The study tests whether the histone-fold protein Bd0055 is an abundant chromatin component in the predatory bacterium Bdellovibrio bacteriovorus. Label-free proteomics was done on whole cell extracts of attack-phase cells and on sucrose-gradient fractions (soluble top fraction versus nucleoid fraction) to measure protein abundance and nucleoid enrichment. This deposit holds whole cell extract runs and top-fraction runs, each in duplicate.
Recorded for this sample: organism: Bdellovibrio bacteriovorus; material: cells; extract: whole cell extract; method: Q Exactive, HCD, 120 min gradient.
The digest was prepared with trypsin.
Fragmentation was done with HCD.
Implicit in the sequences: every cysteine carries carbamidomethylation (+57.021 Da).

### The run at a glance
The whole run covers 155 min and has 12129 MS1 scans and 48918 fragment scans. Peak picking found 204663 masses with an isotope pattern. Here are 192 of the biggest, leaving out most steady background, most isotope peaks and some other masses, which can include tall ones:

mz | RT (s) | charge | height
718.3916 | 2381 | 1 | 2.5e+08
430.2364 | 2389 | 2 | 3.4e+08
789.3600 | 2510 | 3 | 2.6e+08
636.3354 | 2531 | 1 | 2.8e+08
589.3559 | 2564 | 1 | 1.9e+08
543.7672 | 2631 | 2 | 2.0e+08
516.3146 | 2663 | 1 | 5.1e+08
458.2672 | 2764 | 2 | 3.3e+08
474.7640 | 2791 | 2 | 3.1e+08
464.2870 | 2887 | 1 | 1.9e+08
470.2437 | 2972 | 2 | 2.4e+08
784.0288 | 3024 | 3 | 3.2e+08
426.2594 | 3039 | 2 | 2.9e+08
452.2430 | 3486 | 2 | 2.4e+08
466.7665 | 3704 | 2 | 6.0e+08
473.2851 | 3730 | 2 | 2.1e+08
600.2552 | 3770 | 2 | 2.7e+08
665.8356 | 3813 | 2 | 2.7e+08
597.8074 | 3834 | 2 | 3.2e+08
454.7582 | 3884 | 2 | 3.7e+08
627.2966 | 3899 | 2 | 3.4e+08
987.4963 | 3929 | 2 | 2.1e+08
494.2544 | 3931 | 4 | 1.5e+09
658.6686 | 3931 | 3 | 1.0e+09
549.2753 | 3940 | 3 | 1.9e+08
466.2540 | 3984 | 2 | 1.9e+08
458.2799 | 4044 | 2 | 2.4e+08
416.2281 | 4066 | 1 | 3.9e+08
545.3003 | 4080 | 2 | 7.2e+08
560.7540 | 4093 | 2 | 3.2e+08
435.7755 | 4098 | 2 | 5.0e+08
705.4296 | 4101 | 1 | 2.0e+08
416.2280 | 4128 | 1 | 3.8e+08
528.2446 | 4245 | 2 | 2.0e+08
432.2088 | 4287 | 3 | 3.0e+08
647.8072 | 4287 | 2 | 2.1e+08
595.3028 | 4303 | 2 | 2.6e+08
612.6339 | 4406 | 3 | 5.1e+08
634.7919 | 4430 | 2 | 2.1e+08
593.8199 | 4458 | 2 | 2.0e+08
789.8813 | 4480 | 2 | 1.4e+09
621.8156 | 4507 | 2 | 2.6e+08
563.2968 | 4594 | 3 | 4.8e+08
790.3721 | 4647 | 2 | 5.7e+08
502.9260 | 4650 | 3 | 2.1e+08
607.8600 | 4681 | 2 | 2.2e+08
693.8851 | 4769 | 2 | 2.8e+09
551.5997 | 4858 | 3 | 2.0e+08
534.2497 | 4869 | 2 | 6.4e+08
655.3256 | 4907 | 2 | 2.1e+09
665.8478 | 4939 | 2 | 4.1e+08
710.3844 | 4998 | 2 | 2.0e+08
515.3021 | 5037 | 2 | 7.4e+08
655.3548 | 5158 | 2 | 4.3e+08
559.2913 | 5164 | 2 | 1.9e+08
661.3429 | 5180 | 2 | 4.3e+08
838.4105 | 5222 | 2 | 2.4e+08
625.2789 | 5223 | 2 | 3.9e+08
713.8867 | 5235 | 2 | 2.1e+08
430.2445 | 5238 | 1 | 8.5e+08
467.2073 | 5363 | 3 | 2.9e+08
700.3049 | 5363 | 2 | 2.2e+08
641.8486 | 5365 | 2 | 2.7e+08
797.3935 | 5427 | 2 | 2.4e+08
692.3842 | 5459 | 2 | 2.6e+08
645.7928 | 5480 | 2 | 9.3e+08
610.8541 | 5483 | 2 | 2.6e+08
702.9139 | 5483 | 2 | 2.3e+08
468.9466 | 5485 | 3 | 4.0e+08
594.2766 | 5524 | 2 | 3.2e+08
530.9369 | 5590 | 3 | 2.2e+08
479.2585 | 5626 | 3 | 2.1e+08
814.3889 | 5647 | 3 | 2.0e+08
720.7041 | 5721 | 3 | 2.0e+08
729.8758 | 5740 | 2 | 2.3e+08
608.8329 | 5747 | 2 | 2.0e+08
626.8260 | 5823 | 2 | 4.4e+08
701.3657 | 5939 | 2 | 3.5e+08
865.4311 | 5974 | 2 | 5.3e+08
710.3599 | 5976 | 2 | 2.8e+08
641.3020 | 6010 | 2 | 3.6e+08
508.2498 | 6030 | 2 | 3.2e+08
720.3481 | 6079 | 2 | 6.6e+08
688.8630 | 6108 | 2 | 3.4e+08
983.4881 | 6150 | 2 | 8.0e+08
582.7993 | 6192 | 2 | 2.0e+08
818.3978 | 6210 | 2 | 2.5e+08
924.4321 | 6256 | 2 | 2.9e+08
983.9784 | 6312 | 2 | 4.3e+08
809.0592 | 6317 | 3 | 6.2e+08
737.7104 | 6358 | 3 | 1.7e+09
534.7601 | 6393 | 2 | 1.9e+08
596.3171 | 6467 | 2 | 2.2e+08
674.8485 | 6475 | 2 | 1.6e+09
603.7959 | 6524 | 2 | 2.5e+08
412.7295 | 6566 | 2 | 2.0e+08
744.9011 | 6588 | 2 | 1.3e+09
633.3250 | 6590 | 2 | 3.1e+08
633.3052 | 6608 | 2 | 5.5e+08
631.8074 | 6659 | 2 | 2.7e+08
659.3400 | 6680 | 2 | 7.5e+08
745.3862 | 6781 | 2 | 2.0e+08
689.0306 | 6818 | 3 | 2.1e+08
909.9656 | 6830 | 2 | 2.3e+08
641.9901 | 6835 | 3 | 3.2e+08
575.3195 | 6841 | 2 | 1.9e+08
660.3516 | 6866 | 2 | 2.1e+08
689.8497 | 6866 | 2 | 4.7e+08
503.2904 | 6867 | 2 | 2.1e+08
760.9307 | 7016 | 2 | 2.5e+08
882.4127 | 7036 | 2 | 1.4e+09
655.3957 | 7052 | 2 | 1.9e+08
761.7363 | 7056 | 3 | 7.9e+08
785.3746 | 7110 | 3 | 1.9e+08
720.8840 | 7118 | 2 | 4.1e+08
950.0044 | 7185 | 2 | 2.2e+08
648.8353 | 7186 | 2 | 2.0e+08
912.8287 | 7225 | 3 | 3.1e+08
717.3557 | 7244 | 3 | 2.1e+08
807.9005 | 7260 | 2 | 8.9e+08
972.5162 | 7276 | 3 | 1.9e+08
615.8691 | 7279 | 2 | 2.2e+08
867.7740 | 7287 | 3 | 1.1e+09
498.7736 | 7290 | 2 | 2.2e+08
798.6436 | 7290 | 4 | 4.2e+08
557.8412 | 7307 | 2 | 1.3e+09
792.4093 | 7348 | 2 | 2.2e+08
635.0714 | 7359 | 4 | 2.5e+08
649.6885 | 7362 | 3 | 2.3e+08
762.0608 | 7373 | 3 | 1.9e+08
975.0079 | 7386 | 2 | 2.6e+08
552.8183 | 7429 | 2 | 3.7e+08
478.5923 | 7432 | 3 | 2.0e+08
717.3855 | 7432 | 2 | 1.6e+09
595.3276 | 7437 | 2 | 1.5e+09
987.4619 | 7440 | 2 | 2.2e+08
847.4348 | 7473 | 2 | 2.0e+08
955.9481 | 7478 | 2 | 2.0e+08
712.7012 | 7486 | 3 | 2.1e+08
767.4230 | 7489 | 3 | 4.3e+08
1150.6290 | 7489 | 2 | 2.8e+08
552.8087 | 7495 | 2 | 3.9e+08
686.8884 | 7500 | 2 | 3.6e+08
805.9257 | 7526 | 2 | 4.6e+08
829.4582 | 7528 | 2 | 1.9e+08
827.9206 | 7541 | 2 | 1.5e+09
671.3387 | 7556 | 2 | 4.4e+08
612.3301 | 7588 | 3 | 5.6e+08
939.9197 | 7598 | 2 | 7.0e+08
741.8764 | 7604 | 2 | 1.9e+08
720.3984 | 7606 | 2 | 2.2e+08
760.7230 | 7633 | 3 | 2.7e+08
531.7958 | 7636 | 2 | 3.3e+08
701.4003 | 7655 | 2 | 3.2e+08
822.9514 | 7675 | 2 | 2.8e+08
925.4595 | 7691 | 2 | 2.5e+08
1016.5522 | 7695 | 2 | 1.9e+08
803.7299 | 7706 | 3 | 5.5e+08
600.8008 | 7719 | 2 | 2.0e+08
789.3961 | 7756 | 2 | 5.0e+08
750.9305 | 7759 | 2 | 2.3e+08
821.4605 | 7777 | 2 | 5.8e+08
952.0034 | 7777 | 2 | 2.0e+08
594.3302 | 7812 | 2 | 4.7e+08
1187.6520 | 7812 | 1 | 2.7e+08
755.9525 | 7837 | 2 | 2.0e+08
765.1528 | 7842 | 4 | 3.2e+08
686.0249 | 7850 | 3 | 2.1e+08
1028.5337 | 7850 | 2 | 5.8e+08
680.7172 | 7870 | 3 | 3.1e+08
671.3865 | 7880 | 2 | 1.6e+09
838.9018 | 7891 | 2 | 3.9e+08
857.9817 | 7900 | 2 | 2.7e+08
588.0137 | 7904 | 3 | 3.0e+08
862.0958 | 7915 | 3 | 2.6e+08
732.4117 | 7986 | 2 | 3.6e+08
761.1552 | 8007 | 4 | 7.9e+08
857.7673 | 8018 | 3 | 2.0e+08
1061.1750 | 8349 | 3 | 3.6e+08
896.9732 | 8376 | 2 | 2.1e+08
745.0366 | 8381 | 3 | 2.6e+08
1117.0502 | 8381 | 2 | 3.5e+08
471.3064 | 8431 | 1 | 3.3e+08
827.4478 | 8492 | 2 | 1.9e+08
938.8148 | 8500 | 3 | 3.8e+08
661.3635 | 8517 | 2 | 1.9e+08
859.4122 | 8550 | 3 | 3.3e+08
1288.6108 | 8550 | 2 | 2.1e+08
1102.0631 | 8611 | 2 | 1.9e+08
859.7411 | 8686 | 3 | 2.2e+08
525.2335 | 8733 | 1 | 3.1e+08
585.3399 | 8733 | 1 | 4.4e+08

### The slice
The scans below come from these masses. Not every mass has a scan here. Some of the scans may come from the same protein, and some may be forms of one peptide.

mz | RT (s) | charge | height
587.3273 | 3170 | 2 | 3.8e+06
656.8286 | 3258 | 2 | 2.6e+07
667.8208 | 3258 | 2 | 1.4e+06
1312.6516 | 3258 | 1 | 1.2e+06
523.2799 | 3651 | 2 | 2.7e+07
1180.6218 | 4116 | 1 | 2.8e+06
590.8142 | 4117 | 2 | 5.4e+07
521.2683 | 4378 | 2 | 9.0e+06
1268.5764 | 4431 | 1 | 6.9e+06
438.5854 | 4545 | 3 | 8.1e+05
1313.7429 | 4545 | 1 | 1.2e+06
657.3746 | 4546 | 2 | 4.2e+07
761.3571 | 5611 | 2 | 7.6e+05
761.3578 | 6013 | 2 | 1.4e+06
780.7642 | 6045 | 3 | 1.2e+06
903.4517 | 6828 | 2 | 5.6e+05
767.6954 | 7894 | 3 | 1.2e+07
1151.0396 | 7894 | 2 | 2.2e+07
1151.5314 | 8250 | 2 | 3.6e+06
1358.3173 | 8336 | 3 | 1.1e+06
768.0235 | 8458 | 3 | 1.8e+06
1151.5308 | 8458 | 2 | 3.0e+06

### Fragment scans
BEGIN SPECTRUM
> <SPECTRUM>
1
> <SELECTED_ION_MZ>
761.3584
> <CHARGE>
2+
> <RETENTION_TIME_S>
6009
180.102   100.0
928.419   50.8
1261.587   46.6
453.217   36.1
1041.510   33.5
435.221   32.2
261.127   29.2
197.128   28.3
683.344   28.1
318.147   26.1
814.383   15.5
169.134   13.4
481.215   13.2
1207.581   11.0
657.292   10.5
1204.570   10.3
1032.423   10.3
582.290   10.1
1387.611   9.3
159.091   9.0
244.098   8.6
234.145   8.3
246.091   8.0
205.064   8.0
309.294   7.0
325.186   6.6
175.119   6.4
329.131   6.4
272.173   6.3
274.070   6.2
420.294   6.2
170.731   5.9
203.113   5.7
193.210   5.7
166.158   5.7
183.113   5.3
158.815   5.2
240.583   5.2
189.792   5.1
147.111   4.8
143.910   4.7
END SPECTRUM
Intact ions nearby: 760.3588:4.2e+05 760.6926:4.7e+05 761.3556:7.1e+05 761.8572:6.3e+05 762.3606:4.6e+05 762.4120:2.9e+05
Plausible peptides:
1) LM(+15.99)GYINMTFNSSK	0.99
Peak annotations: [(147.111, "y1"), (197.128, "b2-CH4SO"), (205.064, "M(+15.99)G internal"), (234.145, "y2"), (246.091, "NM internal"), (261.127, "b2"), (318.147, "b3"), (435.221, "y4"), (453.217, "a4"), (481.215, "b4"), (582.290, "y5"), (683.344, "y6"), (814.383, "y7"), (928.419, "y8"), (1041.510, "y9"), (1204.570, "y10"), (1261.587, "y11")]

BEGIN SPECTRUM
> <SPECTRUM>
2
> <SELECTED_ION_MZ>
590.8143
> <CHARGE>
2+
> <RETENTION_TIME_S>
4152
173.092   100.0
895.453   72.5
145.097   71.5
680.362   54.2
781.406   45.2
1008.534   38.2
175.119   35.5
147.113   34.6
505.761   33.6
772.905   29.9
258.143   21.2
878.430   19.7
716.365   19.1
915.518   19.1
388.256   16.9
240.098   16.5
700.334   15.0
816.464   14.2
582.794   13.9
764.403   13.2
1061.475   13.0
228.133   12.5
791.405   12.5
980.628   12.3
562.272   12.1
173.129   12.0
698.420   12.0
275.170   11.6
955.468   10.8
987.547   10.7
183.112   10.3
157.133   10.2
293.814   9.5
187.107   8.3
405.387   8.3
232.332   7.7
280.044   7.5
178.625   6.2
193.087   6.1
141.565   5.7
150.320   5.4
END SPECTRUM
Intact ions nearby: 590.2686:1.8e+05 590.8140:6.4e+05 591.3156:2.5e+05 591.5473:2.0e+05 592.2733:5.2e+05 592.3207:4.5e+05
Plausible peptides:
1) TALNTYELQK	0.99
Peak annotations: [(145.097, "a2"), (147.113, "y1"), (173.092, "b2"), (228.133, "LN internal"), (258.143, "y2-NH3"), (275.170, "y2"), (388.256, "y3"), (680.362, "y5"), (781.406, "y6"), (878.430, "y7-NH3"), (895.453, "y7"), (1008.534, "y8")]

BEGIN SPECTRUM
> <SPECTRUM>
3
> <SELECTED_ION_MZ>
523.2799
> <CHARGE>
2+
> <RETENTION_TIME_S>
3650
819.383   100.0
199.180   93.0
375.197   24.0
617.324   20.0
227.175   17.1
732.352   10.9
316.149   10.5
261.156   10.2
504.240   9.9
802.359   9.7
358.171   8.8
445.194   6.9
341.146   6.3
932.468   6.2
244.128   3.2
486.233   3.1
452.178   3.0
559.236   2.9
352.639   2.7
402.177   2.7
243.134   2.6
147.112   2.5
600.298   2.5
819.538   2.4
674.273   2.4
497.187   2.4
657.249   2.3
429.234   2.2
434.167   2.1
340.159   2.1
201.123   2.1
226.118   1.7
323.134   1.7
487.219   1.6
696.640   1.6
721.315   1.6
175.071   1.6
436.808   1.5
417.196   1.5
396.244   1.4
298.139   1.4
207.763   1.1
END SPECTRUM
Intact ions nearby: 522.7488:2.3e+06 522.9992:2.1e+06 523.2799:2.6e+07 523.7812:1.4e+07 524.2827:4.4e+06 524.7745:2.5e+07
Plausible peptides:
1) LISDLENNK	0.99
Peak annotations: [(147.112, "y1"), (199.180, "a2"), (201.123, "IS internal"), (227.175, "b2"), (243.134, "LE internal"), (244.128, "y2-NH3"), (261.156, "y2"), (298.139, "ISD-H2O internal"), (316.149, "ISD internal"), (358.171, "y3-NH3"), (375.197, "y3"), (429.234, "b4"), (445.194, "SDLE internal"), (486.233, "y4-H2O"), (487.219, "y4-NH3"), (504.240, "y4"), (600.298, "y5-NH3"), (617.324, "y5"), (732.352, "y6"), (802.359, "y7-NH3"), (819.383, "y7"), (932.468, "y8")]

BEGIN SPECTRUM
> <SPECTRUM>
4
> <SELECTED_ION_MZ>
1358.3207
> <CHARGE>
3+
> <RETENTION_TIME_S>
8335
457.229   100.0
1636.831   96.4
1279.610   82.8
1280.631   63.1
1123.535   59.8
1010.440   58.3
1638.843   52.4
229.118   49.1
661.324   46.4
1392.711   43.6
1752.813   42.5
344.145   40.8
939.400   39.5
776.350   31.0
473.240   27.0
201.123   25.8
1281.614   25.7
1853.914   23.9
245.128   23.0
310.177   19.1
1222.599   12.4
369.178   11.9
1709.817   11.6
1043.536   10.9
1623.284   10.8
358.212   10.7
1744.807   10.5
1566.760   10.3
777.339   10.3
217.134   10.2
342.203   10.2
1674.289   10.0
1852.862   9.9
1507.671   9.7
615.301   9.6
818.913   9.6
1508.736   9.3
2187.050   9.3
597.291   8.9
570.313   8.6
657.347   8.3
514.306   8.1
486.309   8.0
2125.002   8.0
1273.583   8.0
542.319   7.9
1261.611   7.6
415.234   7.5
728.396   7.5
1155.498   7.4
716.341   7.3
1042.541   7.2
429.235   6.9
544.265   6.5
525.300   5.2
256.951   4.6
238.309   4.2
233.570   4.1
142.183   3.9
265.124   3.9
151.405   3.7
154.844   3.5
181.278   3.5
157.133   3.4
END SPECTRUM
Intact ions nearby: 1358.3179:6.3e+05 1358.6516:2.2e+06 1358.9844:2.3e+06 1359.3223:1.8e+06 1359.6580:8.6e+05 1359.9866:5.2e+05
Plausible peptides:
1) LDLDISATNVQNMIDKN(+0.98)GNYSEPFLGVLAYDSTYYK	0.45
2) LDLDISATNVQNMIDKNGNYSEPFLGVLAYDSTYYK as its M+1 isotope	0.20
3) LDLDISATNVQN(+0.98)MIDKNGNYSEPFLGVLAYDSTYYK	0.10
4) LDLDISATNVQNMIDKNGN(+0.98)YSEPFLGVLAYDSTYYK	0.05
5) other	0.20
Peak annotations (first sequence): [(201.123, "a2"), (217.134, "PF-CO internal"), (229.118, "b2"), (245.128, "PF internal"), (310.177, "y2"), (342.203, "b3"), (344.145, "DLD internal"), (358.212, "PFL internal"), (415.234, "PFLG internal"), (429.235, "a4"), (457.229, "b4"), (473.240, "y3"), (514.306, "PFLGV internal"), (542.319, "a5"), (570.313, "b5"), (657.347, "b6"), (661.324, "y5"), (728.396, "b7"), (776.350, "y6"), (818.913, "y14++"), (939.400, "y7"), (1010.440, "y8"), (1042.541, "b10"), (1123.535, "y9"), (1222.599, "y10"), (1261.611, "y11-H2O"), (1279.610, "y11"), (1392.711, "y12"), (1507.671, "y26-NH3++"), (1636.831, "y14"), (2187.050, "y19")]

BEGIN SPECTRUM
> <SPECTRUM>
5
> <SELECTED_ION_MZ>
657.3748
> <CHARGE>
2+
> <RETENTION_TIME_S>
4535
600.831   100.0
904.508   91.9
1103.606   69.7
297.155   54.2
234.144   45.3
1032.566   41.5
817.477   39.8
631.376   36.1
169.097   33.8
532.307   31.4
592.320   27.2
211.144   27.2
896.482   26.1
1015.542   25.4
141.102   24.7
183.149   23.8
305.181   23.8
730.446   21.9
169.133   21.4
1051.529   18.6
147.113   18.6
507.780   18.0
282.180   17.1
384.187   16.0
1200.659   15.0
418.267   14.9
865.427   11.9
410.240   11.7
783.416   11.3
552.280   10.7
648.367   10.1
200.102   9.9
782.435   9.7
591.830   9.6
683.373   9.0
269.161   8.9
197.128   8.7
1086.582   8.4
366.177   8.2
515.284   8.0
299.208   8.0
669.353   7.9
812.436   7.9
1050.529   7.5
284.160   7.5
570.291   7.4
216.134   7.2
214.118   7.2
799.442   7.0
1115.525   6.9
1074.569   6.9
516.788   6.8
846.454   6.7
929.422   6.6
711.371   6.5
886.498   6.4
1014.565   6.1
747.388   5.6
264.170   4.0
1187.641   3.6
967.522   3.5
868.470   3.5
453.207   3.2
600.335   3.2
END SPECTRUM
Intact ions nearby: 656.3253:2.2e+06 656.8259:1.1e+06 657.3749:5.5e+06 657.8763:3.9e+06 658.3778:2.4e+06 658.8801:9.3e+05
Plausible peptides:
1) IPAQSSVVNLASK	0.99
Peak annotations: [(141.102, "PA-CO internal"), (147.113, "y1"), (169.097, "PA internal"), (183.149, "a2"), (200.102, "AQ internal"), (211.144, "b2"), (214.118, "VN internal"), (216.134, "y2-H2O"), (234.144, "y2"), (264.170, "b3-H2O"), (282.180, "b3"), (297.155, "PAQ internal"), (305.181, "y3"), (384.187, "PAQS internal"), (410.240, "b4"), (418.267, "y4"), (507.780, "y10-H2O++"), (515.284, "y5-NH3"), (516.788, "y10++"), (532.307, "y5"), (570.291, "PAQSSV internal"), (591.830, "y12-H2O++"), (592.320, "y12-NH3++"), (600.831, "y12++"), (631.376, "y6"), (648.367, "precursor-H2O++"), (683.373, "b7"), (730.446, "y7"), (782.435, "b8"), (817.477, "y8"), (886.498, "y9-H2O"), (896.482, "b9"), (904.508, "y9"), (1014.565, "y10-H2O"), (1015.542, "y10-NH3"), (1032.566, "y10"), (1086.582, "y11-NH3"), (1103.606, "y11"), (1200.659, "y12")]

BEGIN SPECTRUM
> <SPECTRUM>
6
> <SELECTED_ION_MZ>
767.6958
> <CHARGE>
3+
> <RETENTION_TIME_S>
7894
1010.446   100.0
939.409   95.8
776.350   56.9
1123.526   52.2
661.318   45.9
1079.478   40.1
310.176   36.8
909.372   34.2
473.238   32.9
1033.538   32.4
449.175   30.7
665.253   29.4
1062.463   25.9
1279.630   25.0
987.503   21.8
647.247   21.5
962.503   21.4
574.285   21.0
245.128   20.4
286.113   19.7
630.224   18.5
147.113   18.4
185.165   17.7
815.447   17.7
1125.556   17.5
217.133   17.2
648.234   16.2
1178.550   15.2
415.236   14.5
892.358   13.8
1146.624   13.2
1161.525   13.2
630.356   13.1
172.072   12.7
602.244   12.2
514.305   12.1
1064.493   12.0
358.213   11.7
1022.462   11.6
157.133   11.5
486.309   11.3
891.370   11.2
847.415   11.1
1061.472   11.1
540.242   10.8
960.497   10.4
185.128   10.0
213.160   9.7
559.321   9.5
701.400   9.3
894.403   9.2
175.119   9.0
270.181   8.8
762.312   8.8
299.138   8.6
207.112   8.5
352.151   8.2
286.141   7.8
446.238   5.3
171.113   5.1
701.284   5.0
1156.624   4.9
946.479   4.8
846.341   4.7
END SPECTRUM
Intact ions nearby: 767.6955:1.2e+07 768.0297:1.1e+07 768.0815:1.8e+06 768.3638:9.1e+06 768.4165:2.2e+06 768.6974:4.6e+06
Plausible peptides:
1) NGNYSEPFLGVLAYDSTYYK	0.99
Peak annotations: [(147.113, "y1"), (157.133, "LA-CO internal"), (171.113, "LG internal"), (172.072, "b2"), (185.128, "LA internal"), (217.133, "PF-CO internal"), (245.128, "PF internal"), (270.181, "LGV internal"), (286.113, "b3"), (310.176, "y2"), (352.151, "STY internal"), (358.213, "PFL internal"), (415.236, "PFLG internal"), (449.175, "b4"), (473.238, "y3"), (514.305, "PFLGV internal"), (574.285, "y4"), (647.247, "b6-H2O"), (648.234, "b6-NH3"), (661.318, "y5"), (665.253, "b6"), (762.312, "b7"), (776.350, "y6"), (891.370, "b8-H2O"), (892.358, "b8-NH3"), (909.372, "b8"), (939.409, "y7"), (1010.446, "y8"), (1022.462, "b9"), (1061.472, "b10-H2O"), (1062.463, "b10-NH3"), (1079.478, "b10"), (1123.526, "y9"), (1161.525, "b11-NH3"), (1178.550, "b11"), (1279.630, "y11")]
Likely interfering peptide: VISEIASQTNLLAFNAAIEAAR (3+), giving y1 175.119, b2 213.160, y4 446.238, y5 559.321, y6 630.356, y9 962.503, y10 1033.538, y11 1146.624, b11 1156.624

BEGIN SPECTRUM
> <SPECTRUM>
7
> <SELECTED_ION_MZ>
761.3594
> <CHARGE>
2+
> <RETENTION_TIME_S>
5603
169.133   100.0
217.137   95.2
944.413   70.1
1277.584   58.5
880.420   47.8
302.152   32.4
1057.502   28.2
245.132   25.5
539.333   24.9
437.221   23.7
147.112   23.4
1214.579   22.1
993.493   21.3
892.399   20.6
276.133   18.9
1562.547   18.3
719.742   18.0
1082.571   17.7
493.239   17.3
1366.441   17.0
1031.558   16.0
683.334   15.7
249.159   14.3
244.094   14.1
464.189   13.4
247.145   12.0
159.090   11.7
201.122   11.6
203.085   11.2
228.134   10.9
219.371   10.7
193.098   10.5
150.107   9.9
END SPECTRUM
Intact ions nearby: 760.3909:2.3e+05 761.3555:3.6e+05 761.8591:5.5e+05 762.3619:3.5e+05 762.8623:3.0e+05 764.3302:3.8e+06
Plausible peptides:
1) LMGYINM(+15.99)TFNSSK	0.99
Peak annotations: [(147.112, "y1"), (217.137, "a2"), (228.134, "IN internal"), (245.132, "b2"), (302.152, "b3"), (683.334, "y6"), (880.420, "y8-CH4SO"), (944.413, "y8"), (993.493, "y9-CH4SO"), (1057.502, "y9"), (1277.584, "y11")]

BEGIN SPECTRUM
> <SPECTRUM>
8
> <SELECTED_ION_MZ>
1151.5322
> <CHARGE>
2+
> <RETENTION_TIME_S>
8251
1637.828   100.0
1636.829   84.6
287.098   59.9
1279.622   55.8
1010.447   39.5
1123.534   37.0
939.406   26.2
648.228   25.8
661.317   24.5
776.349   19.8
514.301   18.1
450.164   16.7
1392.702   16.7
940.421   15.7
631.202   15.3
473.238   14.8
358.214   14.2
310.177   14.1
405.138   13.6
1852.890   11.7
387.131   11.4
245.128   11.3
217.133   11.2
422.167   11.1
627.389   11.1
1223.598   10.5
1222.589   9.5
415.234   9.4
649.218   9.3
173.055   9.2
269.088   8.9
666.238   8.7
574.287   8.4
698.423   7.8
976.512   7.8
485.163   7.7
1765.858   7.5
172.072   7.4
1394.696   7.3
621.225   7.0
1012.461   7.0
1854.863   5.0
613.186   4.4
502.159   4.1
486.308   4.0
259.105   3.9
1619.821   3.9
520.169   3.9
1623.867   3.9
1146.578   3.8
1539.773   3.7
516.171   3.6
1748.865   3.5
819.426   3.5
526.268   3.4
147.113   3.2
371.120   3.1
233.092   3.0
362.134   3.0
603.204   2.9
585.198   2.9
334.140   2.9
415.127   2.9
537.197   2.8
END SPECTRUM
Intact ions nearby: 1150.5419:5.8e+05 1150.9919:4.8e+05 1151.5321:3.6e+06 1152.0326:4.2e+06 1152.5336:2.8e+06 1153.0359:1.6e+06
Compared with scan 6, the neutral mass is about 0.98 Da heavier. Recurring here: that scan's y3, y4, y5, y6, y7, y8, y9 and y11. Moved by the same mass: that scan's b2 to 173.055, b3 to 287.098, b4 to 450.164, b6 to 666.238.
Plausible peptides:
1) N(+0.98)GNYSEPFLGVLAYDSTYYK	0.55
2) NGN(+0.98)YSEPFLGVLAYDSTYYK	0.40
Peak annotations (first sequence): [(147.113, "y1"), (172.072, "GN internal"), (173.055, "b2"), (217.133, "PF-CO internal"), (245.128, "PF internal"), (259.105, "a3"), (269.088, "b3-H2O"), (287.098, "b3"), (310.177, "y2"), (358.214, "PFL internal"), (415.234, "PFLG internal"), (422.167, "a4"), (450.164, "b4"), (473.238, "y3"), (514.301, "PFLGV internal"), (520.169, "b5-NH3"), (537.197, "b5"), (574.287, "y4"), (627.389, "PFLGVL internal"), (648.228, "b6-H2O"), (649.218, "b6-NH3"), (661.317, "y5"), (666.238, "b6"), (776.349, "y6"), (939.406, "y7"), (1010.447, "y8"), (1123.534, "y9"), (1222.589, "y10"), (1223.598, "y10 13C"), (1279.622, "y11"), (1392.702, "y12"), (1539.773, "y13"), (1619.821, "y14-NH3"), (1636.829, "y14"), (1637.828, "y14 13C"), (1748.865, "y15-NH3"), (1765.858, "y15"), (1852.890, "y16")]

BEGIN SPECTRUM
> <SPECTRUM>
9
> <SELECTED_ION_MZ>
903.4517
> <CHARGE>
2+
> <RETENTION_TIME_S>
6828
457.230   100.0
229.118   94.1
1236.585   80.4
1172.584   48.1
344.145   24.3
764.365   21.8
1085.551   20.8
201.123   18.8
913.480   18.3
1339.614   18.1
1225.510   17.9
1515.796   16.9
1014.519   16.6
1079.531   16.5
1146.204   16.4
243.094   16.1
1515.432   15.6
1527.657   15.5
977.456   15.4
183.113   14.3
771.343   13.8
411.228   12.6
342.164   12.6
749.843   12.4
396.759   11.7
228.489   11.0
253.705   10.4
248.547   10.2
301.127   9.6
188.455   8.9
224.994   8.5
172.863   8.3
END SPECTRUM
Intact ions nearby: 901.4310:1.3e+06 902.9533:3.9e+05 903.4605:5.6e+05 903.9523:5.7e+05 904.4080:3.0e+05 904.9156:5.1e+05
Plausible peptides:
1) LDLDISATNVQNM(+15.99)IDK	0.90
Peak annotations: [(201.123, "a2"), (229.118, "b2"), (344.145, "DLD internal"), (457.230, "b4"), (764.365, "y6"), (913.480, "y8-CH4SO"), (977.456, "y8"), (1014.519, "y9-CH4SO"), (1085.551, "y10-CH4SO"), (1172.584, "y11-CH4SO"), (1236.585, "y11")]

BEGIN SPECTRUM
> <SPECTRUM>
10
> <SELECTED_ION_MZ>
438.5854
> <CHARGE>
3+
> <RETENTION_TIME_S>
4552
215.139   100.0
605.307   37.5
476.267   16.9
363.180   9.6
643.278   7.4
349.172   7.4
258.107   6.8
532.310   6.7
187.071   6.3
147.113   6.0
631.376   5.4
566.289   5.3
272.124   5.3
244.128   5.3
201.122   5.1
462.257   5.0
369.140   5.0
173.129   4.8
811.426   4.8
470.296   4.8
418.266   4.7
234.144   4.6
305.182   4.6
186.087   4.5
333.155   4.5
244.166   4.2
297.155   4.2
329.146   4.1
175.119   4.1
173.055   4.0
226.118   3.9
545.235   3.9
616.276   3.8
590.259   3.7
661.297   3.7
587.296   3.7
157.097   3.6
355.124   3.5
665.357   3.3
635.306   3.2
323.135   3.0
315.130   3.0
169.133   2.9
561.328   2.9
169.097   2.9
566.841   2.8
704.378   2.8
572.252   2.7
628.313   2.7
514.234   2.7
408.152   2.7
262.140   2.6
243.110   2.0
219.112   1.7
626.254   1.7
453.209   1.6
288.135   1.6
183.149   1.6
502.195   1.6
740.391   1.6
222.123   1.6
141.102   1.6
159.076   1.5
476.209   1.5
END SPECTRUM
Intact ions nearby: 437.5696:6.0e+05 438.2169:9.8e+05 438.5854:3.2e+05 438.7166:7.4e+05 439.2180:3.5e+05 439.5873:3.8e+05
Same neutral mass as scan 5, at another charge and at about the same time. Shared peaks include scan 5's y1, y2, y3, y4, y5 and y6.
Plausible peptides:
1) IPAQSSVVNLASK	0.90
Peak annotations: [(147.113, "y1"), (183.149, "a2"), (201.122, "y4-NH3++"), (234.144, "y2"), (305.182, "y3"), (418.266, "y4"), (532.310, "y5"), (566.289, "b6-H2O"), (631.376, "y6"), (665.357, "b7-H2O")]

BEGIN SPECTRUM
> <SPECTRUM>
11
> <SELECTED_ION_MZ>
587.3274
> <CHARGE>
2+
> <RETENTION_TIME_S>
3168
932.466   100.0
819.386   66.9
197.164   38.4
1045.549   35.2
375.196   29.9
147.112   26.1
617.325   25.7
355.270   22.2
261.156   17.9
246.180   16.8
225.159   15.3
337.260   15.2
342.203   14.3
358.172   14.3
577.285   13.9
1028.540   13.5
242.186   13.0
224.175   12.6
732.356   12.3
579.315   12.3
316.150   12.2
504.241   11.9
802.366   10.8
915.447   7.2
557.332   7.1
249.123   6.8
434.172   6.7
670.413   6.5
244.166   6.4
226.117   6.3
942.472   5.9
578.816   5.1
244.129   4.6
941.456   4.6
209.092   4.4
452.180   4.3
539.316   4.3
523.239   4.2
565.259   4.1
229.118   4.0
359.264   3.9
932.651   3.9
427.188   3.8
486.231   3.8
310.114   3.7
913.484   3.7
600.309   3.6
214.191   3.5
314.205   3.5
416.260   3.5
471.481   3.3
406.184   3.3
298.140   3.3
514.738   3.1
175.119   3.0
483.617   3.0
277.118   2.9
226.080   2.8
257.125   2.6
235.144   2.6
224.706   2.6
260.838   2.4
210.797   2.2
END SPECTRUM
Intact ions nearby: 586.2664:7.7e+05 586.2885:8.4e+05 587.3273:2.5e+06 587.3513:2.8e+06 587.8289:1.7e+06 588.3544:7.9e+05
Relative to scan 3, this peptide measures about 128.10 Da heavier. Shared peaks include that scan's y1, y2, y3, y4, y5, y6, y7 and y8. Shifted by that mass: that scan's b2 to 355.270 (b3 here), b4 to 557.332 (b5 here).
Plausible peptides:
1) KLISDLENNK	0.99
Peak annotations: [(147.112, "y1"), (214.191, "a2"), (224.175, "b2-H2O"), (225.159, "b2-NH3"), (229.118, "DL internal"), (242.186, "b2"), (244.129, "y2-NH3"), (261.156, "y2"), (298.140, "ISD-H2O internal"), (314.205, "LIS internal"), (316.150, "ISD internal"), (337.260, "b3-H2O"), (355.270, "b3"), (358.172, "y3-NH3"), (375.196, "y3"), (486.231, "y4-H2O"), (504.241, "y4"), (539.316, "b5-H2O"), (557.332, "b5"), (578.816, "precursor-NH3++"), (617.325, "y5"), (670.413, "b6"), (732.356, "y6"), (819.386, "y7"), (915.447, "y8-NH3"), (932.466, "y8"), (1045.549, "y9")]

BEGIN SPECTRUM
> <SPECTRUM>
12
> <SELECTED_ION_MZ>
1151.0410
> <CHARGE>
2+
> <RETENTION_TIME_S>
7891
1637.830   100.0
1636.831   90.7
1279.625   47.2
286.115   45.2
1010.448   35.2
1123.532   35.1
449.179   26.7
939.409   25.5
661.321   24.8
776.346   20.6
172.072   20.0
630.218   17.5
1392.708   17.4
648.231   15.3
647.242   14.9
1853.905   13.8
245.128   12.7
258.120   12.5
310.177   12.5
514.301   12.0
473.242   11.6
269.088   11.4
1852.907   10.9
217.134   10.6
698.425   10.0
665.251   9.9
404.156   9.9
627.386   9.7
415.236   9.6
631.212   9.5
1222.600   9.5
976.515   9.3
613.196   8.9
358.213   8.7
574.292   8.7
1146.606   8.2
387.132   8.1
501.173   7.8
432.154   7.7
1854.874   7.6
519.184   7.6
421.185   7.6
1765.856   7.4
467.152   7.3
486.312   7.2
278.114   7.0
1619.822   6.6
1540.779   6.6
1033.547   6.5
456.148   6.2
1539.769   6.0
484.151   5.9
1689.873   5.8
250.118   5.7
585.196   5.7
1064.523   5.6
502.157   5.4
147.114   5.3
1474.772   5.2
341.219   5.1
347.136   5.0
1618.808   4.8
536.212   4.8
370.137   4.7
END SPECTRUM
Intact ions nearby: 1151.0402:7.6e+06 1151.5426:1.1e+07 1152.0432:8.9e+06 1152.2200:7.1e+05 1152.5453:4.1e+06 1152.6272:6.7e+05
Same neutral mass as scan 6, at another charge and at about the same time. Recurring here: that scan's y3, y4, y5, y6, y7, y8, y9 and y11.
Plausible peptides:
1) NGNYSEPFLGVLAYDSTYYK	0.99
Peak annotations: [(147.114, "y1"), (172.072, "b2"), (217.134, "PF-CO internal"), (245.128, "PF internal"), (250.118, "NY-CO internal"), (258.120, "a3"), (269.088, "b3-NH3"), (278.114, "NY internal"), (286.115, "b3"), (310.177, "y2"), (341.219, "GVLA internal"), (358.213, "PFL internal"), (415.236, "PFLG internal"), (421.185, "a4"), (432.154, "b4-NH3"), (449.179, "b4"), (473.242, "y3"), (514.301, "PFLGV internal"), (519.184, "b5-NH3"), (536.212, "b5"), (574.292, "y4"), (627.386, "PFLGVL internal"), (647.242, "b6-H2O"), (648.231, "b6-NH3"), (661.321, "y5"), (665.251, "b6"), (776.346, "y6"), (939.409, "y7"), (1010.448, "y8"), (1123.532, "y9"), (1222.600, "y10"), (1279.625, "y11"), (1392.708, "y12"), (1539.769, "y13"), (1540.779, "y13 13C"), (1618.808, "y14-H2O"), (1619.822, "y14-H2O 13C"), (1636.831, "y14"), (1637.830, "y14 13C"), (1765.856, "y15"), (1852.907, "y16"), (1853.905, "y16 13C")]

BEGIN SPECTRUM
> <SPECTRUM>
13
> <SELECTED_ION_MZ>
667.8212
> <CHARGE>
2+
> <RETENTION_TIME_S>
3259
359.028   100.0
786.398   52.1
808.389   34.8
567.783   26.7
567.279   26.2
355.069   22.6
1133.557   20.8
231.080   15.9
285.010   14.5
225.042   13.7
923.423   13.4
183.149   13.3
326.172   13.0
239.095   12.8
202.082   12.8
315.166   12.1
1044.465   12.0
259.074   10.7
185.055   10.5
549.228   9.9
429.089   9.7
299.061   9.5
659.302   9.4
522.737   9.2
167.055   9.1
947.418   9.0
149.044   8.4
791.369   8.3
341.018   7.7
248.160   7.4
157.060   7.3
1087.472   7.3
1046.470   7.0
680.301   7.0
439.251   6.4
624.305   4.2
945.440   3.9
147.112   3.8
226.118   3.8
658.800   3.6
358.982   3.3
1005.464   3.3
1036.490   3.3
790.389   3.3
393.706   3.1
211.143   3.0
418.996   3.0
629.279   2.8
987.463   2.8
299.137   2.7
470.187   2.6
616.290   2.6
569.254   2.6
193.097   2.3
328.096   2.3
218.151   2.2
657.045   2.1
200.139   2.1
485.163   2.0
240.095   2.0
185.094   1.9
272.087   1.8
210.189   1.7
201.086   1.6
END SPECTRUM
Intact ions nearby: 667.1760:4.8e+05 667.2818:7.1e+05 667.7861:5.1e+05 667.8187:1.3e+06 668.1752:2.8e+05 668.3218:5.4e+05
Plausible peptides:
1) SNPIDPNNVNTK plus a sodium ion in place of a proton (+21.982 Da), site not determined	0.90
Peak annotations: [(147.112, "y1"), (185.055, "b2-NH3"), (202.082, "b2"), (248.160, "y2"), (299.137, "b3"), (315.166, "VNT internal"), (393.706, "y7++"), (549.228, "b5"), (567.279, "y10++"), (567.783, "y10++ 13C"), (624.305, "y11++"), (659.302, "precursor-NH3++"), (786.398, "y7"), (923.423, "y8"), (1036.490, "y9"), (1087.472, "b10"), (1133.557, "y10")]

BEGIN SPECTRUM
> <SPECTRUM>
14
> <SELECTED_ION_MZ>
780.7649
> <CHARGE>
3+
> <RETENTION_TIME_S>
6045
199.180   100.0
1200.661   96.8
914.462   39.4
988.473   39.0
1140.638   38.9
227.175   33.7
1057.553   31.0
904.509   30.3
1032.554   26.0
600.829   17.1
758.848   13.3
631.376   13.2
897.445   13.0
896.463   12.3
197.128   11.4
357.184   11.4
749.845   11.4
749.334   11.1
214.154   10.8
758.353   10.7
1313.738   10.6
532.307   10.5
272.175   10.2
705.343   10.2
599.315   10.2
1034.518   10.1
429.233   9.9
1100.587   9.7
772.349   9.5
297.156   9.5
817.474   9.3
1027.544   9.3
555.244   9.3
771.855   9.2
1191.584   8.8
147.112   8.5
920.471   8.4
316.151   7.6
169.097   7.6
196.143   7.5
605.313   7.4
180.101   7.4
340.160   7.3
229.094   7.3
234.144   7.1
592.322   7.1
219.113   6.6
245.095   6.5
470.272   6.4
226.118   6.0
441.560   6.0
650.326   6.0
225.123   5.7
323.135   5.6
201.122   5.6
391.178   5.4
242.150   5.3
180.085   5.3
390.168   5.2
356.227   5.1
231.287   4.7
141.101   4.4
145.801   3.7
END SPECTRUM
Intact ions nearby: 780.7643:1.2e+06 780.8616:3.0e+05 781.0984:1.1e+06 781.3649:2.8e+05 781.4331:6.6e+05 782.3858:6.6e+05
Relative to scan 5, the neutral mass is about 1026.54 Da heavier. The peaks in common include that scan's y2, y5, y6, y8, y9, y10, y12 and y12++.
Plausible peptides:
1) LISDLENNKIPAQSSVVNLASK	0.99
Peak annotations: [(141.101, "PA-CO internal"), (147.112, "y1"), (169.097, "PA internal"), (199.180, "a2"), (201.122, "y4-NH3++"), (227.175, "b2"), (229.094, "NN internal"), (234.144, "y2"), (297.156, "PAQ internal"), (316.151, "ISD internal"), (356.227, "NKI internal"), (357.184, "NNK internal"), (429.233, "b4"), (470.272, "NNKI internal"), (532.307, "y5"), (592.322, "y12-NH3++"), (600.829, "y12++"), (631.376, "y6"), (817.474, "y8"), (896.463, "b17-NH3++"), (904.509, "y9"), (1027.544, "b9"), (1032.554, "y10"), (1057.553, "y20++"), (1140.638, "b10"), (1200.661, "y12"), (1313.738, "y13")]

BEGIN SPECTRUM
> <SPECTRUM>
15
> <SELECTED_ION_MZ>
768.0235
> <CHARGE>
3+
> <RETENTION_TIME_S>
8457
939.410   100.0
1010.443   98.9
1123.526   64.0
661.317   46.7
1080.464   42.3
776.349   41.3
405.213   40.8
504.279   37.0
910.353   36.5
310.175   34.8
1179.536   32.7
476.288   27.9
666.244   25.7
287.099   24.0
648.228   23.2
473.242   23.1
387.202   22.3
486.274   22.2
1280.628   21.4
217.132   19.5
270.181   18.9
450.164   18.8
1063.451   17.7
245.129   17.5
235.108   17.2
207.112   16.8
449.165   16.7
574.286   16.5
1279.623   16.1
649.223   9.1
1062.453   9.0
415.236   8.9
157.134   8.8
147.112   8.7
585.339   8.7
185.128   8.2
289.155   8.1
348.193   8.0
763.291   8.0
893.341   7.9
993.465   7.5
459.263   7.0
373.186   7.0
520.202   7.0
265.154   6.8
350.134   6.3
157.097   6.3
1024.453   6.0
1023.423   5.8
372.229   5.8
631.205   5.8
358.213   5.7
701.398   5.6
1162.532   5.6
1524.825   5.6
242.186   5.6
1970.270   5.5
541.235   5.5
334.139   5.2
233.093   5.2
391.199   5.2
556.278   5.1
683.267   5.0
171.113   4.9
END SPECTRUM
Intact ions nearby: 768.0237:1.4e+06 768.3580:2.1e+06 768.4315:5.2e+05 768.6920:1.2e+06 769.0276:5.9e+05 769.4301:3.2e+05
Compared with scan 12, this peptide measures about 0.98 Da heavier. Shared peaks include that scan's y3, y4, y5, y6, y7, y8, y9 and y11. Moved by the same mass: scan 12's b3 to 287.099, b4 to 450.164, b6 to 666.244.
Plausible peptides:
1) N(+0.98)GNYSEPFLGVLAYDSTYYK	0.95
Peak annotations: [(147.112, "y1"), (157.097, "GV internal"), (157.134, "LA-CO internal"), (171.113, "LG internal"), (185.128, "LA internal"), (207.112, "AY-CO internal"), (217.132, "PF-CO internal"), (235.108, "AY internal"), (245.129, "PF internal"), (270.181, "LGV internal"), (287.099, "b3"), (310.175, "y2"), (348.193, "LAY internal"), (350.134, "AYD internal"), (358.213, "PFL internal"), (415.236, "PFLG internal"), (450.164, "b4"), (473.242, "y3"), (556.278, "y4-H2O"), (574.286, "y4"), (648.228, "b6-H2O"), (649.223, "b6-NH3"), (661.317, "y5"), (666.244, "b6"), (763.291, "b7"), (776.349, "y6"), (893.341, "b8-NH3"), (910.353, "b8"), (939.410, "y7"), (1010.443, "y8"), (1023.423, "b9"), (1062.453, "b10-H2O"), (1063.451, "b10-NH3"), (1080.464, "b10"), (1123.526, "y9"), (1179.536, "b11"), (1279.623, "y11"), (1280.628, "y11 13C")]

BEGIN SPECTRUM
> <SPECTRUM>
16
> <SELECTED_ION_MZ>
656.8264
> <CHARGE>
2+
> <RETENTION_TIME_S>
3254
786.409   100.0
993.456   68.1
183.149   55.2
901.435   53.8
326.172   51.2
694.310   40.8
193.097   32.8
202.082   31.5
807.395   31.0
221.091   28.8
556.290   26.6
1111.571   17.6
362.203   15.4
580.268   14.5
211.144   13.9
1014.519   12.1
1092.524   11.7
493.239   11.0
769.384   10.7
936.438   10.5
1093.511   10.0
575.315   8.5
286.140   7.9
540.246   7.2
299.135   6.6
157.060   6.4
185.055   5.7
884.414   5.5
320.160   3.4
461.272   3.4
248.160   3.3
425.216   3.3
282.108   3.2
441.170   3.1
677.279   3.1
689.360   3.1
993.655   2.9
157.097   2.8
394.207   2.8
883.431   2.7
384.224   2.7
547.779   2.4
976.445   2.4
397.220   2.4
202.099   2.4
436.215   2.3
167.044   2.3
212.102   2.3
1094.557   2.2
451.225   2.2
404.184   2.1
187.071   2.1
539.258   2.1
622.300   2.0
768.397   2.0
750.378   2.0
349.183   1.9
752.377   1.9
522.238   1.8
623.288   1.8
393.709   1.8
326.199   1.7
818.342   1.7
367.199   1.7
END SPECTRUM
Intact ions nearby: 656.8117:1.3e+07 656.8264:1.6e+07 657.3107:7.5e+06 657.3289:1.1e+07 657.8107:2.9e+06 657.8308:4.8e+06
Compared with scan 13, this peptide measures about 21.99 Da lighter. Shared peaks include scan 13's b2, b3, y2, y7 and y7++. Moved by the same mass, divided by the ion's charge: scan 13's y8 to 901.435, y9 to 1014.519, y10 to 1111.571, y10++ to 556.290.
Plausible peptides:
1) SNPIDPNNVNTK	0.99
Peak annotations: [(183.149, "PI-CO internal"), (185.055, "b2-NH3"), (202.082, "b2"), (211.144, "PI internal"), (212.102, "NP internal"), (248.160, "y2"), (282.108, "b3-NH3"), (299.135, "b3"), (326.172, "PID internal"), (362.203, "y3"), (393.709, "y7++"), (394.207, "b4-H2O"), (425.216, "PNNV internal"), (441.170, "DPNN internal"), (451.225, "y8++"), (461.272, "y4"), (539.258, "PNNVN internal"), (547.779, "y10-NH3++"), (556.290, "y10++"), (575.315, "y5"), (689.360, "y6"), (768.397, "y7-H2O"), (769.384, "y7-NH3"), (786.409, "y7"), (883.431, "y8-H2O"), (884.414, "y8-NH3"), (901.435, "y8"), (1014.519, "y9"), (1111.571, "y10")]
Likely interfering peptide: GYVGEINSGSSSR (2+), giving b2 221.091, b3 320.160, y3 349.183, y4 436.215, y5 493.239, y6 580.268, y7 694.310, y8 807.395, y9 936.438, y10 993.456, y11 1092.524

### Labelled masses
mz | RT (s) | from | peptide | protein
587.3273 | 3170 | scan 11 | KLISDLENNK | Uncharacterized protein (Q6ML11)
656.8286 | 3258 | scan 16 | SNPIDPNNVNTK | Uncharacterized protein (Q6ML11)
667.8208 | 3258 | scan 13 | SNPIDPNNVNTK + a sodium ion in place of a proton (+21.982 Da) (site open) | Uncharacterized protein (Q6ML11)
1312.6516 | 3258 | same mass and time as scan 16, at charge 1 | SNPIDPNNVNTK | Uncharacterized protein (Q6ML11)
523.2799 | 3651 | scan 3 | LISDLENNK | Uncharacterized protein (Q6ML11)
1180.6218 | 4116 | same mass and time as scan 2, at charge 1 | TALNTYELQK | Uncharacterized protein (Q6ML11)
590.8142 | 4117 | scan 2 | TALNTYELQK | Uncharacterized protein (Q6ML11)
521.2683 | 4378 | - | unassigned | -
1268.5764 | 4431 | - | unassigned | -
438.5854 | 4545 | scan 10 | IPAQSSVVNLASK | Uncharacterized protein (Q6ML11)
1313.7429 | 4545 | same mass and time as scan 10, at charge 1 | IPAQSSVVNLASK | Uncharacterized protein (Q6ML11)
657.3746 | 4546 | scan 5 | IPAQSSVVNLASK | Uncharacterized protein (Q6ML11)
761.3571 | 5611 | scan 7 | LMGYINM(+15.99)TFNSSK | Uncharacterized protein (Q6ML11)
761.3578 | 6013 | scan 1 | LM(+15.99)GYINMTFNSSK | Uncharacterized protein (Q6ML11)
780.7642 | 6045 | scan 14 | LISDLENNKIPAQSSVVNLASK | Uncharacterized protein (Q6ML11)
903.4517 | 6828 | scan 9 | LDLDISATNVQNM(+15.99)IDK | Uncharacterized protein (Q6ML11)
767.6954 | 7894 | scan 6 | NGNYSEPFLGVLAYDSTYYK | Uncharacterized protein (Q6ML11)
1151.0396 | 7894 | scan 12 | NGNYSEPFLGVLAYDSTYYK | Uncharacterized protein (Q6ML11)
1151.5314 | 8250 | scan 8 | N(+0.98)GNYSEPFLGVLAYDSTYYK (site uncertain) | Uncharacterized protein (Q6ML11)
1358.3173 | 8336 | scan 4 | LDLDISATNVQNMIDKN(+0.98)GNYSEPFLGVLAYDSTYYK (uncertain) | Uncharacterized protein (Q6ML11)
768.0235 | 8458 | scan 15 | N(+0.98)GNYSEPFLGVLAYDSTYYK | Uncharacterized protein (Q6ML11)
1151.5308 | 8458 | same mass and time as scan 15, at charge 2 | N(+0.98)GNYSEPFLGVLAYDSTYYK | Uncharacterized protein (Q6ML11)

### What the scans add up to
- Scans 1, 2, 3, 4, 5, 6, 7, 8, 9, 10, 11, 12, 13, 14, 15 and 16: 10 peptides of Uncharacterized protein (Bd2212, Q6ML11). These scans cover residues 616-638, 645-654 and 676-736 of its 995 residues.